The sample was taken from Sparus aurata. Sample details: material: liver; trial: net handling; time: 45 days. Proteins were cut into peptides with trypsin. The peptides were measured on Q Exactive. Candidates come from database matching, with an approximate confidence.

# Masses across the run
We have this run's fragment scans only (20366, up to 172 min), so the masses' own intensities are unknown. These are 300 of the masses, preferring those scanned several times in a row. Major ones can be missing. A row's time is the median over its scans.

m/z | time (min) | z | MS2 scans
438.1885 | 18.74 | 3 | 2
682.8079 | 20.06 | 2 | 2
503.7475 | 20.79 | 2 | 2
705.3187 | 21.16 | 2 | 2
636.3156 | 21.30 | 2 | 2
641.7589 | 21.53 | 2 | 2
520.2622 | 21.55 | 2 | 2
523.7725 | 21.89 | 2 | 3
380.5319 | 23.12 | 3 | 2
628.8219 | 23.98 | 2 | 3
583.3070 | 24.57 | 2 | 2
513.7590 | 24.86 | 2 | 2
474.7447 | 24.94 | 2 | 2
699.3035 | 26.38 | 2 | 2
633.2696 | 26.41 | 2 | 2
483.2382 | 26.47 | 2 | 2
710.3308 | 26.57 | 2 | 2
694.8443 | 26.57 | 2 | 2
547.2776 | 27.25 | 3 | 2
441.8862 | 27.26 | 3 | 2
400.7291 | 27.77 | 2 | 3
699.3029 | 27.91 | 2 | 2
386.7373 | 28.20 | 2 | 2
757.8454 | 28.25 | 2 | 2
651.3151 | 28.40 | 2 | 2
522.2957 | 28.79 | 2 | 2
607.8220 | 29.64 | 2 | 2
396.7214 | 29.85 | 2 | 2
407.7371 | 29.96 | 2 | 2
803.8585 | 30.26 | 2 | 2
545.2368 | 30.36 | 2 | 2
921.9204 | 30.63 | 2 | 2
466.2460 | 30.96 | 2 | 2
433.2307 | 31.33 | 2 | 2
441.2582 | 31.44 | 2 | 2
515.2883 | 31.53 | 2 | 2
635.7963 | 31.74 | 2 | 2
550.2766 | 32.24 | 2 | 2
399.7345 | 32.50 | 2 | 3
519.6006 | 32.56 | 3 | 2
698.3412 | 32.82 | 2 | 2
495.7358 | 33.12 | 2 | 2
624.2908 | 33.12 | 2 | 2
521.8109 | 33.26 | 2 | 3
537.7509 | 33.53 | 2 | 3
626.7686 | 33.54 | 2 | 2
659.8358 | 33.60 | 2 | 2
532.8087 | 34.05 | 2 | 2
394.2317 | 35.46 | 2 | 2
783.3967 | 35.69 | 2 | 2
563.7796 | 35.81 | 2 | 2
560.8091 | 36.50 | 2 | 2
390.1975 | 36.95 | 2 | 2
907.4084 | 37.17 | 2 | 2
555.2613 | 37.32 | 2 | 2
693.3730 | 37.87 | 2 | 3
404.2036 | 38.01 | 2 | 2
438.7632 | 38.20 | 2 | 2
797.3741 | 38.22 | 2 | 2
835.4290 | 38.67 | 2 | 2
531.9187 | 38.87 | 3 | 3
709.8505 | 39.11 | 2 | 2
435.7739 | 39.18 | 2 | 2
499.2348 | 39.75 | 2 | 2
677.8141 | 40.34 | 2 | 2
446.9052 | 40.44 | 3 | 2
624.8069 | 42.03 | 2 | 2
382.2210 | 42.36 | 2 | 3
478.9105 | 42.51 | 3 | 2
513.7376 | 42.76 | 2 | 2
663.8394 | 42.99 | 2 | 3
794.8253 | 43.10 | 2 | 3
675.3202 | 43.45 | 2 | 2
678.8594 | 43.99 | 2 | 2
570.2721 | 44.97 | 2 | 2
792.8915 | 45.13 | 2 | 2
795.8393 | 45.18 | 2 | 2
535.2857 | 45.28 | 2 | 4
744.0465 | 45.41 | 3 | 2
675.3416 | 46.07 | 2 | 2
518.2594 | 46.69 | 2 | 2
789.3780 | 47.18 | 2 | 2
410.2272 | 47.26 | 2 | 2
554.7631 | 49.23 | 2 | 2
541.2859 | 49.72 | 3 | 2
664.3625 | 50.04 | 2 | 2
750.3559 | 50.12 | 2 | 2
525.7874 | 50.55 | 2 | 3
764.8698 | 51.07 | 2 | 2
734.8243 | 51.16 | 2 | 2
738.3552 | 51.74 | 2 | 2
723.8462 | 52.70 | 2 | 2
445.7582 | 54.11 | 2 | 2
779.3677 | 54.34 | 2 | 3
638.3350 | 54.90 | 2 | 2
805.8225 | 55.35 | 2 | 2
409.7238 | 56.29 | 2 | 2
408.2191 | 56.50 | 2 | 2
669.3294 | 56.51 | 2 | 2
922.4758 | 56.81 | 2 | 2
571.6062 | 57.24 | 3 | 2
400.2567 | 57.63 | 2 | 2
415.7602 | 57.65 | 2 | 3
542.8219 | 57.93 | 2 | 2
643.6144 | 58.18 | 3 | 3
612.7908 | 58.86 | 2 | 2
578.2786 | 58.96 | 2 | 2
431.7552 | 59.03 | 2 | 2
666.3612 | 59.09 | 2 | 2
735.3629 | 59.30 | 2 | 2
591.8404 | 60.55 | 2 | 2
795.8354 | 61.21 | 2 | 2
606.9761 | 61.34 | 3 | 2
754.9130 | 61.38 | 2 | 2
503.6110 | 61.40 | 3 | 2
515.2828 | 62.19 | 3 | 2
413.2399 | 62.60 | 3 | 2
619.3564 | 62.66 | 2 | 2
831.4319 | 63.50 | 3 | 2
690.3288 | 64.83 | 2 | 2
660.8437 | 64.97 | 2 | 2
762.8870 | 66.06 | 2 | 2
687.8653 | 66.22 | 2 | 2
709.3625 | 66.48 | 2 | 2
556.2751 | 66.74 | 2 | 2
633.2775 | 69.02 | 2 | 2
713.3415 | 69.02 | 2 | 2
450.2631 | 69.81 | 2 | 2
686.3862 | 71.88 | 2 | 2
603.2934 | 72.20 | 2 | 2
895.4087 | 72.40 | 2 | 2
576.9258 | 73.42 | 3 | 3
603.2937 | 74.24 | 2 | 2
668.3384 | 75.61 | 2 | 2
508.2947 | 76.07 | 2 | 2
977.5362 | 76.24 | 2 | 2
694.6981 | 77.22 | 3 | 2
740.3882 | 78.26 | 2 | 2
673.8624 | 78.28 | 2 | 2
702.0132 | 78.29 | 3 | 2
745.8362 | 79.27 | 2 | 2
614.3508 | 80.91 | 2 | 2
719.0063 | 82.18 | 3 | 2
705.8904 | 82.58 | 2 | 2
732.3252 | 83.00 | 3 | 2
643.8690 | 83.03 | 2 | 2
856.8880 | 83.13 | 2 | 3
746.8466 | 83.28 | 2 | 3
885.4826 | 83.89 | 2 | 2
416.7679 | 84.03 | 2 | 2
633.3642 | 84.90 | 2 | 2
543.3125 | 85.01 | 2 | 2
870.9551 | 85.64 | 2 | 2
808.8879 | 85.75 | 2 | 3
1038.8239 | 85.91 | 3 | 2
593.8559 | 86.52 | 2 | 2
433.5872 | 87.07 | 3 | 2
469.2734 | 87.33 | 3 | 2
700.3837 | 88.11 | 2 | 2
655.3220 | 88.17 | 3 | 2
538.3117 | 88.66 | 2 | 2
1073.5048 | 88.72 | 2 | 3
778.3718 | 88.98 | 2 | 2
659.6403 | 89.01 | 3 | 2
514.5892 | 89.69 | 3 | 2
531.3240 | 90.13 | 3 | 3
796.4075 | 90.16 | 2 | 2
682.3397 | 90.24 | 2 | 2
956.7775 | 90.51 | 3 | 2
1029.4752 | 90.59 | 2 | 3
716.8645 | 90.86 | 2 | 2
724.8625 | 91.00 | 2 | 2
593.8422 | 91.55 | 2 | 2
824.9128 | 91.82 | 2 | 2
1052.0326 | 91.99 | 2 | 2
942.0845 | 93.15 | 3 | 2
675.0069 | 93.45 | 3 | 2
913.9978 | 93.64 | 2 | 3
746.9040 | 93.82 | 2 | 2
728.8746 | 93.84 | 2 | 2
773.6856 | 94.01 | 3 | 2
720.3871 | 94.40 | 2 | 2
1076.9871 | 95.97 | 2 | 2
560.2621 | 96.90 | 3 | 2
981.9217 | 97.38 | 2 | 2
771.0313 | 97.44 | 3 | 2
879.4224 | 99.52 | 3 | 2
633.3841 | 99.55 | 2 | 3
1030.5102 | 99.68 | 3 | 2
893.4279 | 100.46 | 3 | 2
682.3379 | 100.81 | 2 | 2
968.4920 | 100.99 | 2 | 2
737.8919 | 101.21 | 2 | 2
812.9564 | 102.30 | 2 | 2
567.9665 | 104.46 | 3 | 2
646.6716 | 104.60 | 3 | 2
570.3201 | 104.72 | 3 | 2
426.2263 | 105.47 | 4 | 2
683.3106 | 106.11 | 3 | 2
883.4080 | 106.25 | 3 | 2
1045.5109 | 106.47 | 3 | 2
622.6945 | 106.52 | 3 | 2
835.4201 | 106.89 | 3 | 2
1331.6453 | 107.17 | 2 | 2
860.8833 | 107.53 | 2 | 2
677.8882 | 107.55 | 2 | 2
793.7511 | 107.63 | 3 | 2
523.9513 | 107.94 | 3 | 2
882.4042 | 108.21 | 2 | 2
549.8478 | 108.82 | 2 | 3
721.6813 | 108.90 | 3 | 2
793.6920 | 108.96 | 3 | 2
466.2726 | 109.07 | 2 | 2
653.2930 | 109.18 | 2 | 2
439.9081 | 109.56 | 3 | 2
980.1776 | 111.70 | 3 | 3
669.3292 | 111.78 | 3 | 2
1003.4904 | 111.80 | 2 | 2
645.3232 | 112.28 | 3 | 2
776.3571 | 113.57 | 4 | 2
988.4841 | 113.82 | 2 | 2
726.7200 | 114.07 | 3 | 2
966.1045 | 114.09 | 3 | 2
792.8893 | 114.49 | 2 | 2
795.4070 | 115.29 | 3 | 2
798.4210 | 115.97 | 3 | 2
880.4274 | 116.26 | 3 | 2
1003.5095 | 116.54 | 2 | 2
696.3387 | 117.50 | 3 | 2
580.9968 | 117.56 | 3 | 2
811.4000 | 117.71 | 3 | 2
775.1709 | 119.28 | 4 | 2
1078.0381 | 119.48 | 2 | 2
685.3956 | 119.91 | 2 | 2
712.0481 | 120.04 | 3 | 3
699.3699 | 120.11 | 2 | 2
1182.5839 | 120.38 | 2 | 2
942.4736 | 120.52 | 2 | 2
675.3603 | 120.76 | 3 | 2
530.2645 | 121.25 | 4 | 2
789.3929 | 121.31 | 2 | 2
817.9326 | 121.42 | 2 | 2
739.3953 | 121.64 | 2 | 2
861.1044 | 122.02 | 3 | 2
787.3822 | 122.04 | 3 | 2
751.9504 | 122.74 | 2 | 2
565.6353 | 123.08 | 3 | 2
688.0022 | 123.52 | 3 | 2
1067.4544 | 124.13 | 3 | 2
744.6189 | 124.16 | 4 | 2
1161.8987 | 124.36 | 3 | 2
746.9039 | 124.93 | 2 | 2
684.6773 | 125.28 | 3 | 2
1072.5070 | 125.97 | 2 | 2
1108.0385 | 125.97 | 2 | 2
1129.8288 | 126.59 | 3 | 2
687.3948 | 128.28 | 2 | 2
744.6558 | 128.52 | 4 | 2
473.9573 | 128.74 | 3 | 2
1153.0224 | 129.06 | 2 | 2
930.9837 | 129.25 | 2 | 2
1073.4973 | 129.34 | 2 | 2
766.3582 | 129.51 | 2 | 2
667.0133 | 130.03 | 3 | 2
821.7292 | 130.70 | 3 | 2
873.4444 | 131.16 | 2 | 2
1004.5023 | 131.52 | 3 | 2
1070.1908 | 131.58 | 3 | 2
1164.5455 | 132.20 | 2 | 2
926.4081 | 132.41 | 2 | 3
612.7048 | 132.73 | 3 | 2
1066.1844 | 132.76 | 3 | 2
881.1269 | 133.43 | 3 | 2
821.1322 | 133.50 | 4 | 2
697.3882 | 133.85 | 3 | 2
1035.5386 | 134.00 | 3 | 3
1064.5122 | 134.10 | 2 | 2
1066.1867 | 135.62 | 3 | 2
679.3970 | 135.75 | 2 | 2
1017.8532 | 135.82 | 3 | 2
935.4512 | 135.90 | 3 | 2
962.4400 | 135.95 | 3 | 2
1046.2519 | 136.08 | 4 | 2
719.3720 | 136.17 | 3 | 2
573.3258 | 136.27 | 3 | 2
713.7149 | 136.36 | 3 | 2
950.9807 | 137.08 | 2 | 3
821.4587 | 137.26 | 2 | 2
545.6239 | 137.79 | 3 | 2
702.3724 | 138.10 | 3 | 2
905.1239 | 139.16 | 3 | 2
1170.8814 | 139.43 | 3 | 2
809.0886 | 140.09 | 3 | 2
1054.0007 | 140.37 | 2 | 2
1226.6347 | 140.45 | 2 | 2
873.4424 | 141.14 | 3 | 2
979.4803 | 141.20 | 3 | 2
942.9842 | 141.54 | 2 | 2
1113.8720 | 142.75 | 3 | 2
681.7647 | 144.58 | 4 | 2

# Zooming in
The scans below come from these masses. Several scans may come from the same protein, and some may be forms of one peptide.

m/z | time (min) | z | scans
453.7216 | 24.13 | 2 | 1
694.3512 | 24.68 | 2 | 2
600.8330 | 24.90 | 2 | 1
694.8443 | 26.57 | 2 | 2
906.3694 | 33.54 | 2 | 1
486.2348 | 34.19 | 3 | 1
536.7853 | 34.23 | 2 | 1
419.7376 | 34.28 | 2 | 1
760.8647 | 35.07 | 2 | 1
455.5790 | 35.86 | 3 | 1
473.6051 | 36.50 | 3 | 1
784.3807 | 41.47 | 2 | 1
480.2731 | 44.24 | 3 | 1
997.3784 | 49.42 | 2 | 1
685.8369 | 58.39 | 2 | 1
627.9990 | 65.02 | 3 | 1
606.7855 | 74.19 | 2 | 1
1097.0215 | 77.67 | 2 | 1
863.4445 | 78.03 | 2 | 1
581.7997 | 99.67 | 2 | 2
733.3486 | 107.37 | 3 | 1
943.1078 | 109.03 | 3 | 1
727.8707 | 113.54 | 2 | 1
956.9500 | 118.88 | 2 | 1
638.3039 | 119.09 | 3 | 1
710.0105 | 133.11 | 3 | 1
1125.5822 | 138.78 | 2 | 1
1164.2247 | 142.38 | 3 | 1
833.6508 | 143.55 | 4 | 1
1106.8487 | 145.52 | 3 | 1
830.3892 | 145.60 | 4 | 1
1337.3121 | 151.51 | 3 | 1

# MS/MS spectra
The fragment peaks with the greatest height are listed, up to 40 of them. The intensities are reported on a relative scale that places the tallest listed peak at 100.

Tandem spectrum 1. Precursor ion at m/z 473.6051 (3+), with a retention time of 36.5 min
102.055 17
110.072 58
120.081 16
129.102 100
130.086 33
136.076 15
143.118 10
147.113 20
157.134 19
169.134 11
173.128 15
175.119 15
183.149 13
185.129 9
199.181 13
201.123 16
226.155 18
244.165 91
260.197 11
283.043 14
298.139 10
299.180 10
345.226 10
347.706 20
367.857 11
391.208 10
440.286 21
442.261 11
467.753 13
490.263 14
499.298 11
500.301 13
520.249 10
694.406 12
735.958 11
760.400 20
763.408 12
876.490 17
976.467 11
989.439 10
Top candidate: KVDSILEGHPVPK
Probability correct: 90%
Assigned peaks: 102.055 (Imm-E); 110.072 (Imm-H); 129.102 (y1-H2O); 130.086 (y1-NH3); 147.113 (y1); 226.155 (y2-H2O); 244.165 (y2); 391.208 (internal GHPV); 440.286 (y4); 490.263 (b9(2+)); 763.408 (y7); 876.490 (y8)

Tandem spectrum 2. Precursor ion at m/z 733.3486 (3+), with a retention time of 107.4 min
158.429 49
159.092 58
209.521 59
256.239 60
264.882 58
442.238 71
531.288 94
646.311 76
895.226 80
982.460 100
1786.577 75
Top candidate: FSSWTDLSNRNLMDGGLER
Probability correct: 60%
Assigned peaks: 159.092 (Imm-W); 531.288 (y5); 646.311 (y6); 982.460 (y17(2+))

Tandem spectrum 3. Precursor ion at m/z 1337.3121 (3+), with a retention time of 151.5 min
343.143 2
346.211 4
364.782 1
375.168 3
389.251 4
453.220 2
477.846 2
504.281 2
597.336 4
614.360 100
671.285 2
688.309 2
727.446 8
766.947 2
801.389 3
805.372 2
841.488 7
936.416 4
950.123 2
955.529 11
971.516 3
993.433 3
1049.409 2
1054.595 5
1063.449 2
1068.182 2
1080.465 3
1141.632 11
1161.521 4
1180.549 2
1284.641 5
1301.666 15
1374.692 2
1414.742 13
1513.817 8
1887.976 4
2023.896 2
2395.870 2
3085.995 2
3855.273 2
Top candidate: FVVASGEDMGSVEDESVDAVVC(cam)TLVLC(cam)SVNNIPQTLR
Probability correct: 99%
Assigned peaks: 346.211 (b3); 375.168 (internal C(cam)TL); 389.251 (y3); 504.281 (b5); 597.336 (y5-NH3); 614.360 (y5); 727.446 (y6); 805.372 (b8); 841.488 (y7); 936.416 (b9); 955.529 (y8); 993.433 (b10); 1054.595 (y9); 1080.465 (b11); 1141.632 (y10); 1161.521 (b12-H2O); 1284.641 (y11-NH3); 1301.666 (y11); 1414.742 (y12); 1513.817 (y13); 1887.976 (y16); 2023.896 (b20)

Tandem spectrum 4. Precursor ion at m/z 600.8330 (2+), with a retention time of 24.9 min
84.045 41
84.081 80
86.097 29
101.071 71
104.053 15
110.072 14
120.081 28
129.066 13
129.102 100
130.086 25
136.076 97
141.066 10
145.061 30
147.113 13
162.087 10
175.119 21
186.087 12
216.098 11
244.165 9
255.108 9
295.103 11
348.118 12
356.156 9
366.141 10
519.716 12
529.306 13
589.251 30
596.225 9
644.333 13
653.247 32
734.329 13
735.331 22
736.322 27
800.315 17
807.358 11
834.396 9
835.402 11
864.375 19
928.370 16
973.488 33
Top candidate: KVTEVDVSAPR
Probability correct: 90%
Assigned peaks: 84.045 (Imm-E-H2O); 84.081 (Imm-K-NH3); 175.119 (y1); 529.306 (y5); 644.333 (y6); 973.488 (y9)

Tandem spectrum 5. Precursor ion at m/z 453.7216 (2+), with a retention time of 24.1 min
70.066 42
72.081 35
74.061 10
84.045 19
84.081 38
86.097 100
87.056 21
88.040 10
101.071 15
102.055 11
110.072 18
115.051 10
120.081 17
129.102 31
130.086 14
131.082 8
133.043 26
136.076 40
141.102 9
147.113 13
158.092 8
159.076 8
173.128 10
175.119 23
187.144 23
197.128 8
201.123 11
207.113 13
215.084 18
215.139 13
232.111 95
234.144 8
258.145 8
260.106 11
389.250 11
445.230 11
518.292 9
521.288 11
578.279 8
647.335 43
Top candidate: C(cam)VEETLR
Probability correct: 95%
Assigned peaks: 72.081 (Imm-V); 74.061 (Imm-T); 84.045 (Imm-E-H2O); 86.097 (Imm-L/I); 102.055 (Imm-E); 133.043 (a1); 158.092 (y1-NH3); 175.119 (y1); 187.144 (internal TL-CO); 197.128 (internal TL-H2O); 215.139 (internal TL); 232.111 (a2); 260.106 (b2); 389.250 (y3); 518.292 (y4); 647.335 (y5)

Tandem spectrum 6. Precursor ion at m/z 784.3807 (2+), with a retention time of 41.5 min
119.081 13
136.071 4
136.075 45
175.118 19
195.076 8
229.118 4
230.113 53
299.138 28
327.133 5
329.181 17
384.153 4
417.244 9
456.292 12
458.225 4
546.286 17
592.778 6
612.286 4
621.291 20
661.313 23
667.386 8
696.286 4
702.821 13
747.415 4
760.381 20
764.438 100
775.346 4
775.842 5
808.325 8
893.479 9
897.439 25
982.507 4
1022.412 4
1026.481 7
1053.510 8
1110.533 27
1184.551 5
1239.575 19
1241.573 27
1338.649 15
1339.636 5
Top candidate: TQVEGC(cam)EPPNPAIR
Probability correct: 99%
Assigned peaks: 175.118 (y1); 229.118 (internal VE); 230.113 (b2); 329.181 (b3); 456.292 (y4); 458.225 (b4); 661.313 (y12-NH3(2+)); 667.386 (y6); 747.415 (y7-NH3); 764.438 (y7); 893.479 (y8); 1053.510 (y9); 1110.533 (y10); 1239.575 (y11); 1338.649 (y12)
Probable co-eluting peptide: YYGGTEHVDELER (2+, m/z 784.36): 327.133 (b2); 384.153 (b3); 417.244 (y3); 546.286 (y4); 760.381 (y6); 808.325 (b7); 897.439 (y7); 1022.412 (b9); 1026.481 (y8); 1184.551 (y10); 1241.573 (y11)

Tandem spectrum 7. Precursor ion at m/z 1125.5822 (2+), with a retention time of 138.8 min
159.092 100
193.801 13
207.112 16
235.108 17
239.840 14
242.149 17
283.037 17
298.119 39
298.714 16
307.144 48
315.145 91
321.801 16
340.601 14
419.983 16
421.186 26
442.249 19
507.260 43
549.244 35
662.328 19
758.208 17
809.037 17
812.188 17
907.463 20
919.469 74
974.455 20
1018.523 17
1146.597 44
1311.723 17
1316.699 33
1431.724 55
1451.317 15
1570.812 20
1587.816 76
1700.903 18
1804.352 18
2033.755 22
Top candidate: AYWQIGVDGLQVGNQLSLC(cam)K isolated at M+1
Probability correct: 90%
Assigned peaks: 159.092 (Imm-W); 207.112 (a2); 235.108 (b2); 242.149 (internal QI); 307.144 (y2); 315.145 (internal WQ); 421.186 (b3); 507.260 (y4); 549.244 (b4); 662.328 (b5); 919.469 (y8); 1018.523 (y9); 1146.597 (y10); 1316.699 (y12); 1431.724 (y13); 1587.816 (y15); 1700.903 (y16)

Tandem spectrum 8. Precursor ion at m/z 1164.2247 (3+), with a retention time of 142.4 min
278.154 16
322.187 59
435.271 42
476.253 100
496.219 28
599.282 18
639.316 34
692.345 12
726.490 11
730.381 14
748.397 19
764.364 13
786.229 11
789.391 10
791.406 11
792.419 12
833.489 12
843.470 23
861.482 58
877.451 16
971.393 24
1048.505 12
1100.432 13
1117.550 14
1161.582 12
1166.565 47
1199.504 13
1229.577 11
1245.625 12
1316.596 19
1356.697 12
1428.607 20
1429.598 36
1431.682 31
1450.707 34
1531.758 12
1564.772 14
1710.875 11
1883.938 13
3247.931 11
Top candidate: ALHIPDTLPPWDLC(cam)SDEVGEQYTTLYPTMK
Probability correct: 90%
Assigned peaks: 278.154 (y2); 322.187 (b3); 435.271 (b4); 476.253 (y4); 496.219 (internal PPWD); 639.316 (y5); 730.381 (b7-H2O); 748.397 (b7); 833.489 (a8); 843.470 (b8-H2O); 861.482 (b8); 1117.550 (y9); 1245.625 (y10); 1356.697 (b12); 1431.682 (y12)
Probable co-eluting peptide: SPPYTAFLGNLPYDVSEESIK (2+, m/z 1164.08): 692.345 (y6); 764.364 (b7); 1048.505 (b10); 1450.707 (y13)

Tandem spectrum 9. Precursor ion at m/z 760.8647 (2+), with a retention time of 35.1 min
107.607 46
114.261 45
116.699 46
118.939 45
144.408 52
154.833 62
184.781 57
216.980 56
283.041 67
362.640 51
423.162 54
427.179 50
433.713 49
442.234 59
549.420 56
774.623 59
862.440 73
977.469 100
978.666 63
Top candidate: VEDTVDGEERPFK
Probability correct: 60%
Assigned peaks: 427.179 (b4-H2O); 862.440 (y7); 977.469 (y8)

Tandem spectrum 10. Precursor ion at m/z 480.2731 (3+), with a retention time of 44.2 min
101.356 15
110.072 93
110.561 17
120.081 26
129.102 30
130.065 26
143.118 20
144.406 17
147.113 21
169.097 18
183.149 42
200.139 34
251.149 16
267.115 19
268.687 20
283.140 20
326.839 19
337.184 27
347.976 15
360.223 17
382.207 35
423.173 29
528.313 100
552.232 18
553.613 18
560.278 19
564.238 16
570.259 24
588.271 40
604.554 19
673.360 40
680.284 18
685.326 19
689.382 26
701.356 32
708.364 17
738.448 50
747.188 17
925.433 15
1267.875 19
Top candidate: SQRDTIPIPAGGVK
Probability correct: 90%
Assigned peaks: 129.102 (y1-H2O); 147.113 (y1); 283.140 (internal PAGG); 360.223 (y4); 382.207 (internal PAGGV); 528.313 (y6); 560.278 (a5); 570.259 (b5-H2O); 588.271 (b5); 673.360 (a6); 701.356 (b6); 738.448 (y8)

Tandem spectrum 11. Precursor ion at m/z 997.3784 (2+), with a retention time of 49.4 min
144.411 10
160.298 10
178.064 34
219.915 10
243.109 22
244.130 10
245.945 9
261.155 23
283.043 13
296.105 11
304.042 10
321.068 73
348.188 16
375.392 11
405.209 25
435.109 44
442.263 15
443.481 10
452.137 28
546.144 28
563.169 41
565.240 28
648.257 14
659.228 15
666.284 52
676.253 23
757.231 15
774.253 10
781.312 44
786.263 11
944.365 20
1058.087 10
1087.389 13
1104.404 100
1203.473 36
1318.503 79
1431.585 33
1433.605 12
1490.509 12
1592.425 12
Top candidate: C(cam)C(cam)NQLDVC(cam)YDTC(cam)GSNK
Probability correct: 99%
Assigned peaks: 243.109 (internal NQ); 244.130 (y2-NH3); 261.155 (y2); 321.068 (b2); 348.188 (y3); 405.209 (y4); 435.109 (b3); 546.144 (b4-NH3); 563.169 (b4); 565.240 (y5); 648.257 (a5); 659.228 (b5-NH3); 666.284 (y6); 676.253 (b5); 774.253 (b6-NH3); 781.312 (y7); 1087.389 (y9-NH3); 1104.404 (y9); 1203.473 (y10); 1318.503 (y11); 1431.585 (y12)

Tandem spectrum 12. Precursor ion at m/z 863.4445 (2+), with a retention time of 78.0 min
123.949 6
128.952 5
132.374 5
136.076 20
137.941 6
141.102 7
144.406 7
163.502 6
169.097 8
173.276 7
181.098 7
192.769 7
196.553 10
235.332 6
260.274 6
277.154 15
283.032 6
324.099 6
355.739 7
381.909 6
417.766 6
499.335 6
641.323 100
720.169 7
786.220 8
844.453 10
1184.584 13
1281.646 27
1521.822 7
Top candidate: IYPAPPNEDASPVSLR
Probability correct: 90%
Assigned peaks: 136.076 (Imm-Y); 141.102 (internal PA-CO); 169.097 (internal PA); 277.154 (b2); 641.323 (y12(2+)); 844.453 (y8); 1184.584 (y11); 1281.646 (y12)

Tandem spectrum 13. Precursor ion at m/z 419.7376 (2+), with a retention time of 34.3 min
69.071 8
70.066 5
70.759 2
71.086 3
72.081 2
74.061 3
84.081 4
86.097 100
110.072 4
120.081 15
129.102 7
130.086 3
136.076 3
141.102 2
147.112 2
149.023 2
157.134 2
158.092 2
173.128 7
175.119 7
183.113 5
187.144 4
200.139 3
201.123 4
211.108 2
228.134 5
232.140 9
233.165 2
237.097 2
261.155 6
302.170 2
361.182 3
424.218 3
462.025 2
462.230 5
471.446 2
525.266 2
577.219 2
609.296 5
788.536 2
Top candidate: ISITYNK
Probability correct: 98%
Assigned peaks: 74.061 (Imm-T); 84.081 (Imm-K-NH3); 86.097 (Imm-L/I); 129.102 (y1-H2O); 130.086 (y1-NH3); 136.076 (Imm-Y); 147.112 (y1); 173.128 (a2); 183.113 (b2-H2O); 201.123 (b2); 261.155 (y2); 302.170 (internal SIT); 424.218 (y3); 525.266 (y4)

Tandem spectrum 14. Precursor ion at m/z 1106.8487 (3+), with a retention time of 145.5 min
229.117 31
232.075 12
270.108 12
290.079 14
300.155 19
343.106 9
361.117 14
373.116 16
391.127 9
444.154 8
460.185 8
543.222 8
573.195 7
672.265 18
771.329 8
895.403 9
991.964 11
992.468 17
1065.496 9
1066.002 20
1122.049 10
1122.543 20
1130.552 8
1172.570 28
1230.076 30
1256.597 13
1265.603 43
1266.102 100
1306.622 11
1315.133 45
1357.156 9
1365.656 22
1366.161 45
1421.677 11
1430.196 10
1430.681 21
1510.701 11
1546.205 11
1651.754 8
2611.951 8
Top candidate: VEAC(cam)ETVADTLFNTVWTLGC(cam)RPYMNSQR
Probability correct: 90%
Assigned peaks: 229.117 (b2); 232.075 (internal AC(cam)); 290.079 (internal C(cam)E); 300.155 (b3); 343.106 (internal EAC(cam)-H2O); 361.117 (internal EAC(cam)); 373.116 (internal C(cam)ET-H2O); 391.127 (internal C(cam)ET); 460.185 (b4); 672.265 (b6-H2O); 771.329 (b7-H2O); 895.403 (y7); 991.964 (y16(2+)); 992.468 (y16(2+) iso1); 1065.496 (y17(2+)); 1066.002 (y17(2+) iso1); 1122.049 (y18(2+)); 1122.543 (y18(2+) iso1); 1172.570 (y19(2+)); 1230.076 (y20(2+)); 1256.597 (y21-H2O(2+)); 1265.603 (y21(2+)); 1266.102 (y21(2+) iso1); 1306.622 (y22-NH3(2+)); 1315.133 (y22(2+)); 1357.156 (y23-NH3(2+)); 1365.656 (y23(2+)); 1366.161 (y23(2+) iso1); 1421.677 (y24-NH3(2+)); 1430.196 (y24(2+)); 1651.754 (y13-NH3)

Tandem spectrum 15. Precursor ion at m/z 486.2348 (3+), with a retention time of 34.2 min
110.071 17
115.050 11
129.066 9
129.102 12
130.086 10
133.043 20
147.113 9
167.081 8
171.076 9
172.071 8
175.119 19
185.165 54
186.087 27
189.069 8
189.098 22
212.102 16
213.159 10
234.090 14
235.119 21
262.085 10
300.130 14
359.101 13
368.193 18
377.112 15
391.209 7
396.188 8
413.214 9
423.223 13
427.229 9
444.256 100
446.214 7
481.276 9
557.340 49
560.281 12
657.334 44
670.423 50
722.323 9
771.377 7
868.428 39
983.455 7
Top candidate: VIC(cam)TDPNPHFEK
Probability correct: 99%
Assigned peaks: 110.071 (Imm-H); 129.102 (y1-H2O); 130.086 (y1-NH3); 133.043 (Imm-C(cam)); 147.113 (y1); 185.165 (a2); 213.159 (b2); 359.101 (internal C(cam)TD-H2O); 377.112 (internal C(cam)TD); 423.223 (y3); 446.214 (internal PNPH); 560.281 (y4); 657.334 (y5); 722.323 (internal PNPHFE); 771.377 (y6); 868.428 (y7); 983.455 (y8)
Probable co-eluting peptide: GGGQIIPTAR (2+, m/z 485.28): 115.050 (b2); 172.071 (b3); 175.119 (y1); 300.130 (b4); 413.214 (b5); 444.256 (y4); 557.340 (y5); 670.423 (y6)

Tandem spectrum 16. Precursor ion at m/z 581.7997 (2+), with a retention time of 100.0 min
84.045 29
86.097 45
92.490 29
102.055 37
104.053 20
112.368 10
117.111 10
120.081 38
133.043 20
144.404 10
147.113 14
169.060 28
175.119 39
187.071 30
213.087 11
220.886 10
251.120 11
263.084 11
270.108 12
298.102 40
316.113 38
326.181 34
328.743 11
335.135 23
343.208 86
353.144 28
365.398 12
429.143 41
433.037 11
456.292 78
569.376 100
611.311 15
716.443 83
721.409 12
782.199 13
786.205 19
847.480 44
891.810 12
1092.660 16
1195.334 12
Top candidate: EGEMFLLPAR
Probability correct: 99%
Assigned peaks: 84.045 (Imm-E-H2O); 86.097 (Imm-L/I); 102.055 (a1); 104.053 (Imm-M); 120.081 (Imm-F); 169.060 (b2-H2O); 175.119 (y1); 187.071 (b2); 298.102 (b3-H2O); 316.113 (b3); 326.181 (y3-NH3); 343.208 (y3); 429.143 (b4-H2O); 456.292 (y4); 569.376 (y5); 716.443 (y6); 847.480 (y7)

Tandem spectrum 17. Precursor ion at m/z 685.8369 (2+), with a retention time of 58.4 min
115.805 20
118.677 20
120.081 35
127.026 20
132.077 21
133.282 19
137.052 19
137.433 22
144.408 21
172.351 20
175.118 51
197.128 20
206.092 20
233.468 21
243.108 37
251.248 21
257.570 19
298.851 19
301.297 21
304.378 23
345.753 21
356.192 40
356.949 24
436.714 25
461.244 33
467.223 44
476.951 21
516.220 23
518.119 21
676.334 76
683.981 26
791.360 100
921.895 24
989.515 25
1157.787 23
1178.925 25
Top candidate: (pyro)-QINQLDSQSAQR
Probability correct: 90%
Assigned peaks: 175.118 (y1); 197.128 (a2); 356.192 (internal INQ); 461.244 (y4); 467.223 (b4); 676.334 (y6); 791.360 (y7)

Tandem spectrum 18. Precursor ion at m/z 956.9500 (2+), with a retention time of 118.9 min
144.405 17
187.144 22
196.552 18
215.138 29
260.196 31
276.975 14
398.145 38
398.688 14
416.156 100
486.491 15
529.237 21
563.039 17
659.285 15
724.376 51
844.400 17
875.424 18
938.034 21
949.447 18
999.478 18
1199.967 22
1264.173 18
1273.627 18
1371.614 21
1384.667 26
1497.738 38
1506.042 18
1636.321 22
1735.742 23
Top candidate: DYHIEEGEELFYQLK
Probability correct: 60%
Assigned peaks: 260.196 (y2); 398.145 (b3-H2O); 416.156 (b3); 529.237 (b4); 1384.667 (y11); 1497.738 (y12)

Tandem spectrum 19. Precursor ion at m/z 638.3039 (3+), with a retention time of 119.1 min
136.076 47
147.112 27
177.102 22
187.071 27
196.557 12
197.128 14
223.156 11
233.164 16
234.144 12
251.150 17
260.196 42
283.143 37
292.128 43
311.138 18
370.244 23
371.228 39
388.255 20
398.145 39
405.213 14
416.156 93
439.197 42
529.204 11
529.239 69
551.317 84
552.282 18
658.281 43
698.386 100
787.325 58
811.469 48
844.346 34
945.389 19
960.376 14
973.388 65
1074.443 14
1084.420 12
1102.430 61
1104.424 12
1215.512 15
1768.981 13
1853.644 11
Top candidate: DYHIEEGEELFYQLK
Probability correct: 99%
Assigned peaks: 136.076 (Imm-Y); 147.112 (y1); 187.071 (internal EG); 223.156 (internal HI-CO); 251.150 (internal HI); 260.196 (y2); 283.143 (internal FY-CO); 292.128 (internal YQ); 311.138 (internal FY); 370.244 (y3-H2O); 371.228 (y3-NH3); 388.255 (y3); 398.145 (b3-H2O); 405.213 (internal YQL); 416.156 (b3); 439.197 (internal FYQ); 529.239 (b4); 551.317 (y4); 552.282 (internal LFYQ); 658.281 (b5); 698.386 (y5); 787.325 (b6); 811.469 (y6); 844.346 (b7); 945.389 (a8); 973.388 (b8); 1084.420 (b9-H2O); 1102.430 (b9); 1215.512 (b10)

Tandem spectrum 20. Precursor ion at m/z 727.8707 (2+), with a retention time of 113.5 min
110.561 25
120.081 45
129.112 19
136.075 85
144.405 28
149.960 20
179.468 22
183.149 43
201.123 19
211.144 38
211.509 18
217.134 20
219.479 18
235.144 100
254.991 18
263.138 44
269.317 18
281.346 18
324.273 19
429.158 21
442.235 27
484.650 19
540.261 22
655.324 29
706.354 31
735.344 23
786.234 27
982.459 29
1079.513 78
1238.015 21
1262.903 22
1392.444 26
Top candidate: YVLPFELAC(cam)QSK
Probability correct: 90%
Assigned peaks: 120.081 (Imm-F); 136.075 (Imm-Y); 183.149 (internal LP-CO); 211.144 (internal LP); 235.144 (a2); 263.138 (b2); 540.261 (y9(2+)); 706.354 (y6); 982.459 (y8); 1079.513 (y9)

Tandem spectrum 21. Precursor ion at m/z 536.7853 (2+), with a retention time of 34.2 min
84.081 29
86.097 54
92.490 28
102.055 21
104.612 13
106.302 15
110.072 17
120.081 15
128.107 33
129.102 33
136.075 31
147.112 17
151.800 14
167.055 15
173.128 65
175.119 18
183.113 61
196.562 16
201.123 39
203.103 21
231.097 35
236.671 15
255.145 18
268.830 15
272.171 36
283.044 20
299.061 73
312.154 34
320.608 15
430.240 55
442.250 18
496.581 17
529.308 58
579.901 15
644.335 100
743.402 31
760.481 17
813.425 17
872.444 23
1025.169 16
Against scan 4, the neutral mass is about 128.10 Da lighter. Shared peaks include that scan's y1, y5 and y6.
Top candidate: VTEVDVSAPR
Probability correct: 99%
Assigned peaks: 102.055 (Imm-E); 173.128 (a2); 175.119 (y1); 183.113 (b2-H2O); 201.123 (b2); 203.103 (internal TE-CO); 231.097 (internal TE); 255.145 (y2-NH3); 272.171 (y2); 312.154 (b3-H2O); 430.240 (y4); 529.308 (y5); 644.335 (y6); 743.402 (y7); 872.444 (y8)

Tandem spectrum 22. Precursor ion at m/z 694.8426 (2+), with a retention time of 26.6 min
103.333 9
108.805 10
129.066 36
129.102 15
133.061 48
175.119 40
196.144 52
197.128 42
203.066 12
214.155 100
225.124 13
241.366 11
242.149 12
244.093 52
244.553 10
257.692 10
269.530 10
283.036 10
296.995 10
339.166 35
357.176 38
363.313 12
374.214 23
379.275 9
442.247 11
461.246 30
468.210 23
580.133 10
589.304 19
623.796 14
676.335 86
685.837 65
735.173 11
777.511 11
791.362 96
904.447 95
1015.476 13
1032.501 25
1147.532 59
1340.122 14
Relative to scan 17, this peptide measures about 18.01 Da heavier. Recurring here: that scan's y1, y4, y6 and y7.
Top candidate: QIN(deam)QLDSQSAQR
Probability correct: 99%
Assigned peaks: 175.119 (y1); 203.066 (internal DS); 214.155 (a2); 225.124 (b2-NH3); 242.149 (b2); 244.093 (internal N(deam)Q); 339.166 (b3-H2O); 357.176 (b3); 374.214 (y3); 461.246 (y4); 468.210 (b4-NH3); 589.304 (y5); 676.335 (y6); 685.837 (precursor-H2O(2+)); 791.362 (y7); 904.447 (y8); 1032.501 (y9); 1147.532 (y10)

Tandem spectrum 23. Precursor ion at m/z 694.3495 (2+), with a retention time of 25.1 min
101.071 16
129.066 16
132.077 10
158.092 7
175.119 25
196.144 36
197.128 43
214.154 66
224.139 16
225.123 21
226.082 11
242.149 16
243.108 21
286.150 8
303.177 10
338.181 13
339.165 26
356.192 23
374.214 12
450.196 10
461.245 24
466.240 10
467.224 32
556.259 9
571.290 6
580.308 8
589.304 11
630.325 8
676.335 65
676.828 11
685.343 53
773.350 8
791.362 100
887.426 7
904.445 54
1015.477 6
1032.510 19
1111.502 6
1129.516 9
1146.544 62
Relative to scan 22, this peptide measures about 0.99 Da lighter. Recurring here: scan 22's y1, y3, y4, y5, y6, y7, y8 and y9. Moved by the same mass: that scan's b3 to 356.192, y10 to 1146.544.
Top candidate: QINQLDSQSAQR
Probability correct: 99%
Assigned peaks: 101.071 (a1); 158.092 (y1-NH3); 175.119 (y1); 214.154 (a2); 224.139 (b2-H2O); 225.123 (b2-NH3); 242.149 (b2); 243.108 (internal NQ); 286.150 (y2-NH3); 303.177 (y2); 338.181 (b3-H2O); 339.165 (b3-NH3); 356.192 (b3); 374.214 (y3); 461.245 (y4); 466.240 (b4-H2O); 467.224 (b4-NH3); 571.290 (y5-H2O); 580.308 (b5-NH3); 589.304 (y5); 630.325 (y11(2+)); 676.335 (y6); 685.343 (precursor-H2O(2+)); 773.350 (y7-H2O); 791.362 (y7); 887.426 (y8-NH3); 904.445 (y8); 1015.477 (y9-NH3); 1032.510 (y9); 1129.516 (y10-NH3); 1146.544 (y10)

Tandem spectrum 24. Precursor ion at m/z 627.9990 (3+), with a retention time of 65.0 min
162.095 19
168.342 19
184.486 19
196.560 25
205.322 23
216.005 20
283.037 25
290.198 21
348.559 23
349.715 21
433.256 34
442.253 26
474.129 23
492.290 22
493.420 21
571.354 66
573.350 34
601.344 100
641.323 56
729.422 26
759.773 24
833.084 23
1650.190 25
Top candidate: RIYPAPPNEDASPVSLR
Probability correct: 90%
Assigned peaks: 433.256 (b3); 571.354 (y5); 573.350 (a5); 601.344 (b5); 641.323 (y12(2+)); 729.422 (y7)

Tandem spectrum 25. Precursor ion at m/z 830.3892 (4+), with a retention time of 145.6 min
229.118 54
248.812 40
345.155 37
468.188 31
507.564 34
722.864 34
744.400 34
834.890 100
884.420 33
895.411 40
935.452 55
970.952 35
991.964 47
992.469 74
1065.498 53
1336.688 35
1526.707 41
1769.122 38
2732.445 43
Same neutral mass as scan 14, at another charge and at about the same time. The peaks in common include scan 14's b2, y7, y16(2+) and y17(2+).
Top candidate: VEAC(cam)ETVADTLFNTVWTLGC(cam)RPYMNSQR
Probability correct: 60%
Assigned peaks: 229.118 (b2); 834.890 (y13(2+)); 884.420 (y14(2+)); 895.411 (y7); 991.964 (y16(2+)); 992.469 (y16(2+) iso1); 1065.498 (y17(2+))

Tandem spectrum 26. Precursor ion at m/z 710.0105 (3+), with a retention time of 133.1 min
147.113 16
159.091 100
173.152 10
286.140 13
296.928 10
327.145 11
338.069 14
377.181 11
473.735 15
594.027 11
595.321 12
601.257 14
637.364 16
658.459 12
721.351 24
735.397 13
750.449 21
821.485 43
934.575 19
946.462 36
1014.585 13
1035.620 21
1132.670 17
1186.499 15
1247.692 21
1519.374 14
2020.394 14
Top candidate: not identified

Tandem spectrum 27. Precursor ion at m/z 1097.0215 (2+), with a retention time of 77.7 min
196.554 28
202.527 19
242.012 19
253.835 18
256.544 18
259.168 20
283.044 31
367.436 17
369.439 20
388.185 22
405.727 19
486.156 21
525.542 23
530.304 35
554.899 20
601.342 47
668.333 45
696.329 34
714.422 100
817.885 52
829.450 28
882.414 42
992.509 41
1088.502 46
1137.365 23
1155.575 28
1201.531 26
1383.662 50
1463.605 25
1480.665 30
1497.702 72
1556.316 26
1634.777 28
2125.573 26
Top candidate: LTTDAGHNNNYYDLAQNLR
Probability correct: 99%
Assigned peaks: 530.304 (y4); 601.342 (y5); 668.333 (a7); 696.329 (b7); 714.422 (y6); 817.885 (y13(2+)); 829.450 (y7); 992.509 (y8); 1088.502 (precursor-NH3(2+)); 1155.575 (y9); 1383.662 (y11); 1480.665 (y12-NH3); 1497.702 (y12)

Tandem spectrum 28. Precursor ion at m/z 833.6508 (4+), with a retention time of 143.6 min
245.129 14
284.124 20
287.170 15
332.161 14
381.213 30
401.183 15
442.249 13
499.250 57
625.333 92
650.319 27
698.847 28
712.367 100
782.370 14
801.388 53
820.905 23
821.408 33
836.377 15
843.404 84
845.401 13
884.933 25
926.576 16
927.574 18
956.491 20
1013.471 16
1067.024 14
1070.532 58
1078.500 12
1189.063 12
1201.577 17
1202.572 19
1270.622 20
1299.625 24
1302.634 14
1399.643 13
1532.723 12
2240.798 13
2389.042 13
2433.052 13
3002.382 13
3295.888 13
Top candidate: TGKPDPGEVFRDPPFQFNTMNLMSPFSFK
Probability correct: 99%
Assigned peaks: 245.129 (internal PF); 284.124 (internal PGE); 287.170 (b3); 332.161 (internal LMS); 381.213 (y3); 499.250 (b5); 625.333 (y5); 650.319 (b12(2+)); 698.847 (b13(2+)); 712.367 (y6); 782.370 (b8); 820.905 (b15(2+)); 821.408 (b15(2+) iso1); 843.404 (y7); 884.933 (b16(2+)); 956.491 (y8); 1013.471 (b27(3+)); 1070.532 (y9); 1201.577 (y10); 1202.572 (y10 iso1); 1299.625 (b12); 1302.634 (y11); 1399.643 (y12-NH3)

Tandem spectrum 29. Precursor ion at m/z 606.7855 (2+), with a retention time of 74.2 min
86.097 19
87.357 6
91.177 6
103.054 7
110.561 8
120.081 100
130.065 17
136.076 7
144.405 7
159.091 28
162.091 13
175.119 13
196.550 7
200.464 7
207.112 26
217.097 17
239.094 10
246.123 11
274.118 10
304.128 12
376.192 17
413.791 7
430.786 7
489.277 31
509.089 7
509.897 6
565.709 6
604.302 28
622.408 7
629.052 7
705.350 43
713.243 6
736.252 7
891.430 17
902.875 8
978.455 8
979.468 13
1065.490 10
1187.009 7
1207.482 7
Top candidate: FSSWTDLSNR
Probability correct: 99%
Assigned peaks: 86.097 (Imm-L/I); 120.081 (Imm-F); 159.091 (Imm-W); 175.119 (y1); 207.112 (a2); 217.097 (b2-H2O); 246.123 (internal SW-CO); 274.118 (internal SW); 304.128 (b3-H2O); 376.192 (y3); 489.277 (y4); 604.302 (y5); 705.350 (y6); 891.430 (y7); 978.455 (y8); 1065.490 (y9)

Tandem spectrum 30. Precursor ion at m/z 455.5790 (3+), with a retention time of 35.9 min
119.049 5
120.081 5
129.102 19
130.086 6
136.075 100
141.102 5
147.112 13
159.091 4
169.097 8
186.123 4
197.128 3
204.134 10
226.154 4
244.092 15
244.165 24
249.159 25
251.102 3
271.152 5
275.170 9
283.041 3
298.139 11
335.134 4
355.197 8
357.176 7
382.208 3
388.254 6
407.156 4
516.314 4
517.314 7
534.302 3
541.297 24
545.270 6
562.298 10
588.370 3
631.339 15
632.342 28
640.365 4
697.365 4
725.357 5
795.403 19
Top candidate: KVGNYYVPAEPK
Probability correct: 90%
Assigned peaks: 129.102 (y1-H2O); 130.086 (y1-NH3); 136.075 (Imm-Y); 141.102 (internal PA-CO); 147.112 (y1); 169.097 (internal PA); 197.128 (internal VP); 226.154 (y2-H2O); 244.165 (y2); 271.152 (y5(2+)); 298.139 (internal PAE); 335.134 (internal GNY); 355.197 (y3-H2O); 382.208 (b4-NH3); 534.302 (a5); 541.297 (y5); 545.270 (b5-NH3); 562.298 (b5); 640.365 (y6); 697.365 (a6); 725.357 (b6)
Probable co-eluting peptide: LYDQLAGK (2+, m/z 454.25): 204.134 (y2); 275.170 (y3); 388.254 (y4); 516.314 (y5); 631.339 (y6)

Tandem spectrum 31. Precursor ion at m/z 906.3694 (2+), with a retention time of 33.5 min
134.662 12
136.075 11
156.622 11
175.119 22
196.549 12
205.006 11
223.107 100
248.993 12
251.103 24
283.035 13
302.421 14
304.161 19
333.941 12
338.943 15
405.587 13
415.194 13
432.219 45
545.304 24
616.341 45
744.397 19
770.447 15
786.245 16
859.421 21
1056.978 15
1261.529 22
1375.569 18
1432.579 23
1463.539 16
Top candidate: SYEGGGGDDDDQALQER
Probability correct: 99%
Assigned peaks: 136.075 (Imm-Y); 175.119 (y1); 223.107 (a2); 251.103 (b2); 304.161 (y2); 415.194 (y3-NH3); 432.219 (y3); 545.304 (y4); 616.341 (y5); 744.397 (y6); 859.421 (y7); 1261.529 (y11); 1375.569 (y13); 1432.579 (y14)

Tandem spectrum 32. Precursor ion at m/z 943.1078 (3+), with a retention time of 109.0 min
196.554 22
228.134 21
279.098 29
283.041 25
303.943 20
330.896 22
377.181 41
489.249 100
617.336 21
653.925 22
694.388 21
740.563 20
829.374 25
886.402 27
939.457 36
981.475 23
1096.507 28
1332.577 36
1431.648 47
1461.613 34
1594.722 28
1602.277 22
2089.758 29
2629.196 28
Top candidate: QPVSVGGSGSTYIYGFMDSNYKPGMGK
Probability correct: 60%
Assigned peaks: 489.249 (y5); 617.336 (y6); 939.457 (b11-H2O); 981.475 (y9); 1096.507 (y10); 1332.577 (b26-NH3(2+)); 1431.648 (y13); 1594.722 (y14)

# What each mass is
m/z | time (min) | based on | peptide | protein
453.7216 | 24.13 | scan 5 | C(cam)VEETLR | PRDX3
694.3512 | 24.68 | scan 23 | QINQLDSQSAQR | fga
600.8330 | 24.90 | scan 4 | KVTEVDVSAPR | pdap1a
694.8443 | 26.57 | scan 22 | QIN(deam)QLDSQSAQR | fga
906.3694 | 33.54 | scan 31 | SYEGGGGDDDDQALQER | Caldesmon 1b (A0A671WYI9)
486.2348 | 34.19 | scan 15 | VIC(cam)TDPNPHFEK | TMT1A
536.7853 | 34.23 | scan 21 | VTEVDVSAPR | pdap1a
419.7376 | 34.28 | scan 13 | ISITYNK | TMT1A
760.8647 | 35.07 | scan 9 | VEDTVDGEERPFK (uncertain) | Caldesmon 1b (A0A671WYI9), if the peptide is right
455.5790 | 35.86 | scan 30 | KVGNYYVPAEPK | RPL7
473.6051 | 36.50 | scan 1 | KVDSILEGHPVPK | TKT
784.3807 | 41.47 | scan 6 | TQVEGC(cam)EPPNPAIR | GYS2
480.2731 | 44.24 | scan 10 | SQRDTIPIPAGGVK | phosphoenolpyruvate carboxykinase (GTP) (A0A671VLK4)
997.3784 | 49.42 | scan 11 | C(cam)C(cam)NQLDVC(cam)YDTC(cam)GSNK | PLA2G12B
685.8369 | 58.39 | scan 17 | (pyro)-QINQLDSQSAQR | fga
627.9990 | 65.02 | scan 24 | RIYPAPPNEDASPVSLR | TKT
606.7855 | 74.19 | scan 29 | FSSWTDLSNR | Epoxide hydrolase 1 (A0A671YVR0)
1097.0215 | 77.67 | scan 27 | LTTDAGHNNNYYDLAQNLR | fga
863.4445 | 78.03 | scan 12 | IYPAPPNEDASPVSLR | TKT
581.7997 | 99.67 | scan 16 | EGEMFLLPAR | HAAO
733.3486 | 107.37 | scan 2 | FSSWTDLSNRNLMDGGLER (uncertain) | Epoxide hydrolase 1 (A0A671YVR0), if the peptide is right
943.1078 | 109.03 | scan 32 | QPVSVGGSGSTYIYGFMDSNYKPGMGK (uncertain) | PSMB6, if the peptide is right
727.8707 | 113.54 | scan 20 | YVLPFELAC(cam)QSK | ARFGEF2
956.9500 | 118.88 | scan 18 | DYHIEEGEELFYQLK (uncertain) | HAAO, if the peptide is right
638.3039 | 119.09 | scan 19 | DYHIEEGEELFYQLK | HAAO
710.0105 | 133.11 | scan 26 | unknown | -
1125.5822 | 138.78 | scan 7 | AYWQIGVDGLQVGNQLSLC(cam)K isolated at M+1 | napsa
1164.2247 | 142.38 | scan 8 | ALHIPDTLPPWDLC(cam)SDEVGEQYTTLYPTMK | si:ch211-122f10.4
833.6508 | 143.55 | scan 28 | TGKPDPGEVFRDPPFQFNTMNLMSPFSFK | HAAO
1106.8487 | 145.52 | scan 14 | VEAC(cam)ETVADTLFNTVWTLGC(cam)RPYMNSQR | PLA2G12B
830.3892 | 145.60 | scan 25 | VEAC(cam)ETVADTLFNTVWTLGC(cam)RPYMNSQR (uncertain) | PLA2G12B, if the peptide is right
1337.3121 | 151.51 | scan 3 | FVVASGEDMGSVEDESVDAVVC(cam)TLVLC(cam)SVNNIPQTLR | TMT1A

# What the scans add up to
- Scans 1, 12 and 24: 3 peptides of Transketolase (TKT, A0A671VZ43). These scans cover residues 102-114 and 284-300 of its 628 residues.
- Scans 3, 13 and 15: 3 peptides of Thiol methyltransferase 1A (TMT1A, A0A671XVH7). These scans cover residues 42-48, 93-104 and 121-157 of its 242 residues.
- Scans 4 and 21: 2 peptides of Pdgfa associated protein 1a (pdap1a, A0A671ULR3). These scans cover residues 82-92 of its 160 residues.
- Scans 11 and 14: 2 peptides of Group XIIB secretory phospholipase A2-like protein (PLA2G12B, A0A671TP37). These scans cover residues 130-145 and 173-200 of its 213 residues. Scan 25 may belong here too.
- Scans 16, 19 and 28: 3 peptides of 3-hydroxyanthranilate 3,4-dioxygenase (HAAO, A0A671V7P0). These scans cover residues 48-62, 82-91 and 159-187 of its 287 residues. Scan 18 may belong here too.
- Scans 17, 22, 23 and 27: 2 peptides of Fibrinogen alpha chain (fga, A0A671UFZ0). These scans cover residues 143-161 and 229-240 of its 723 residues.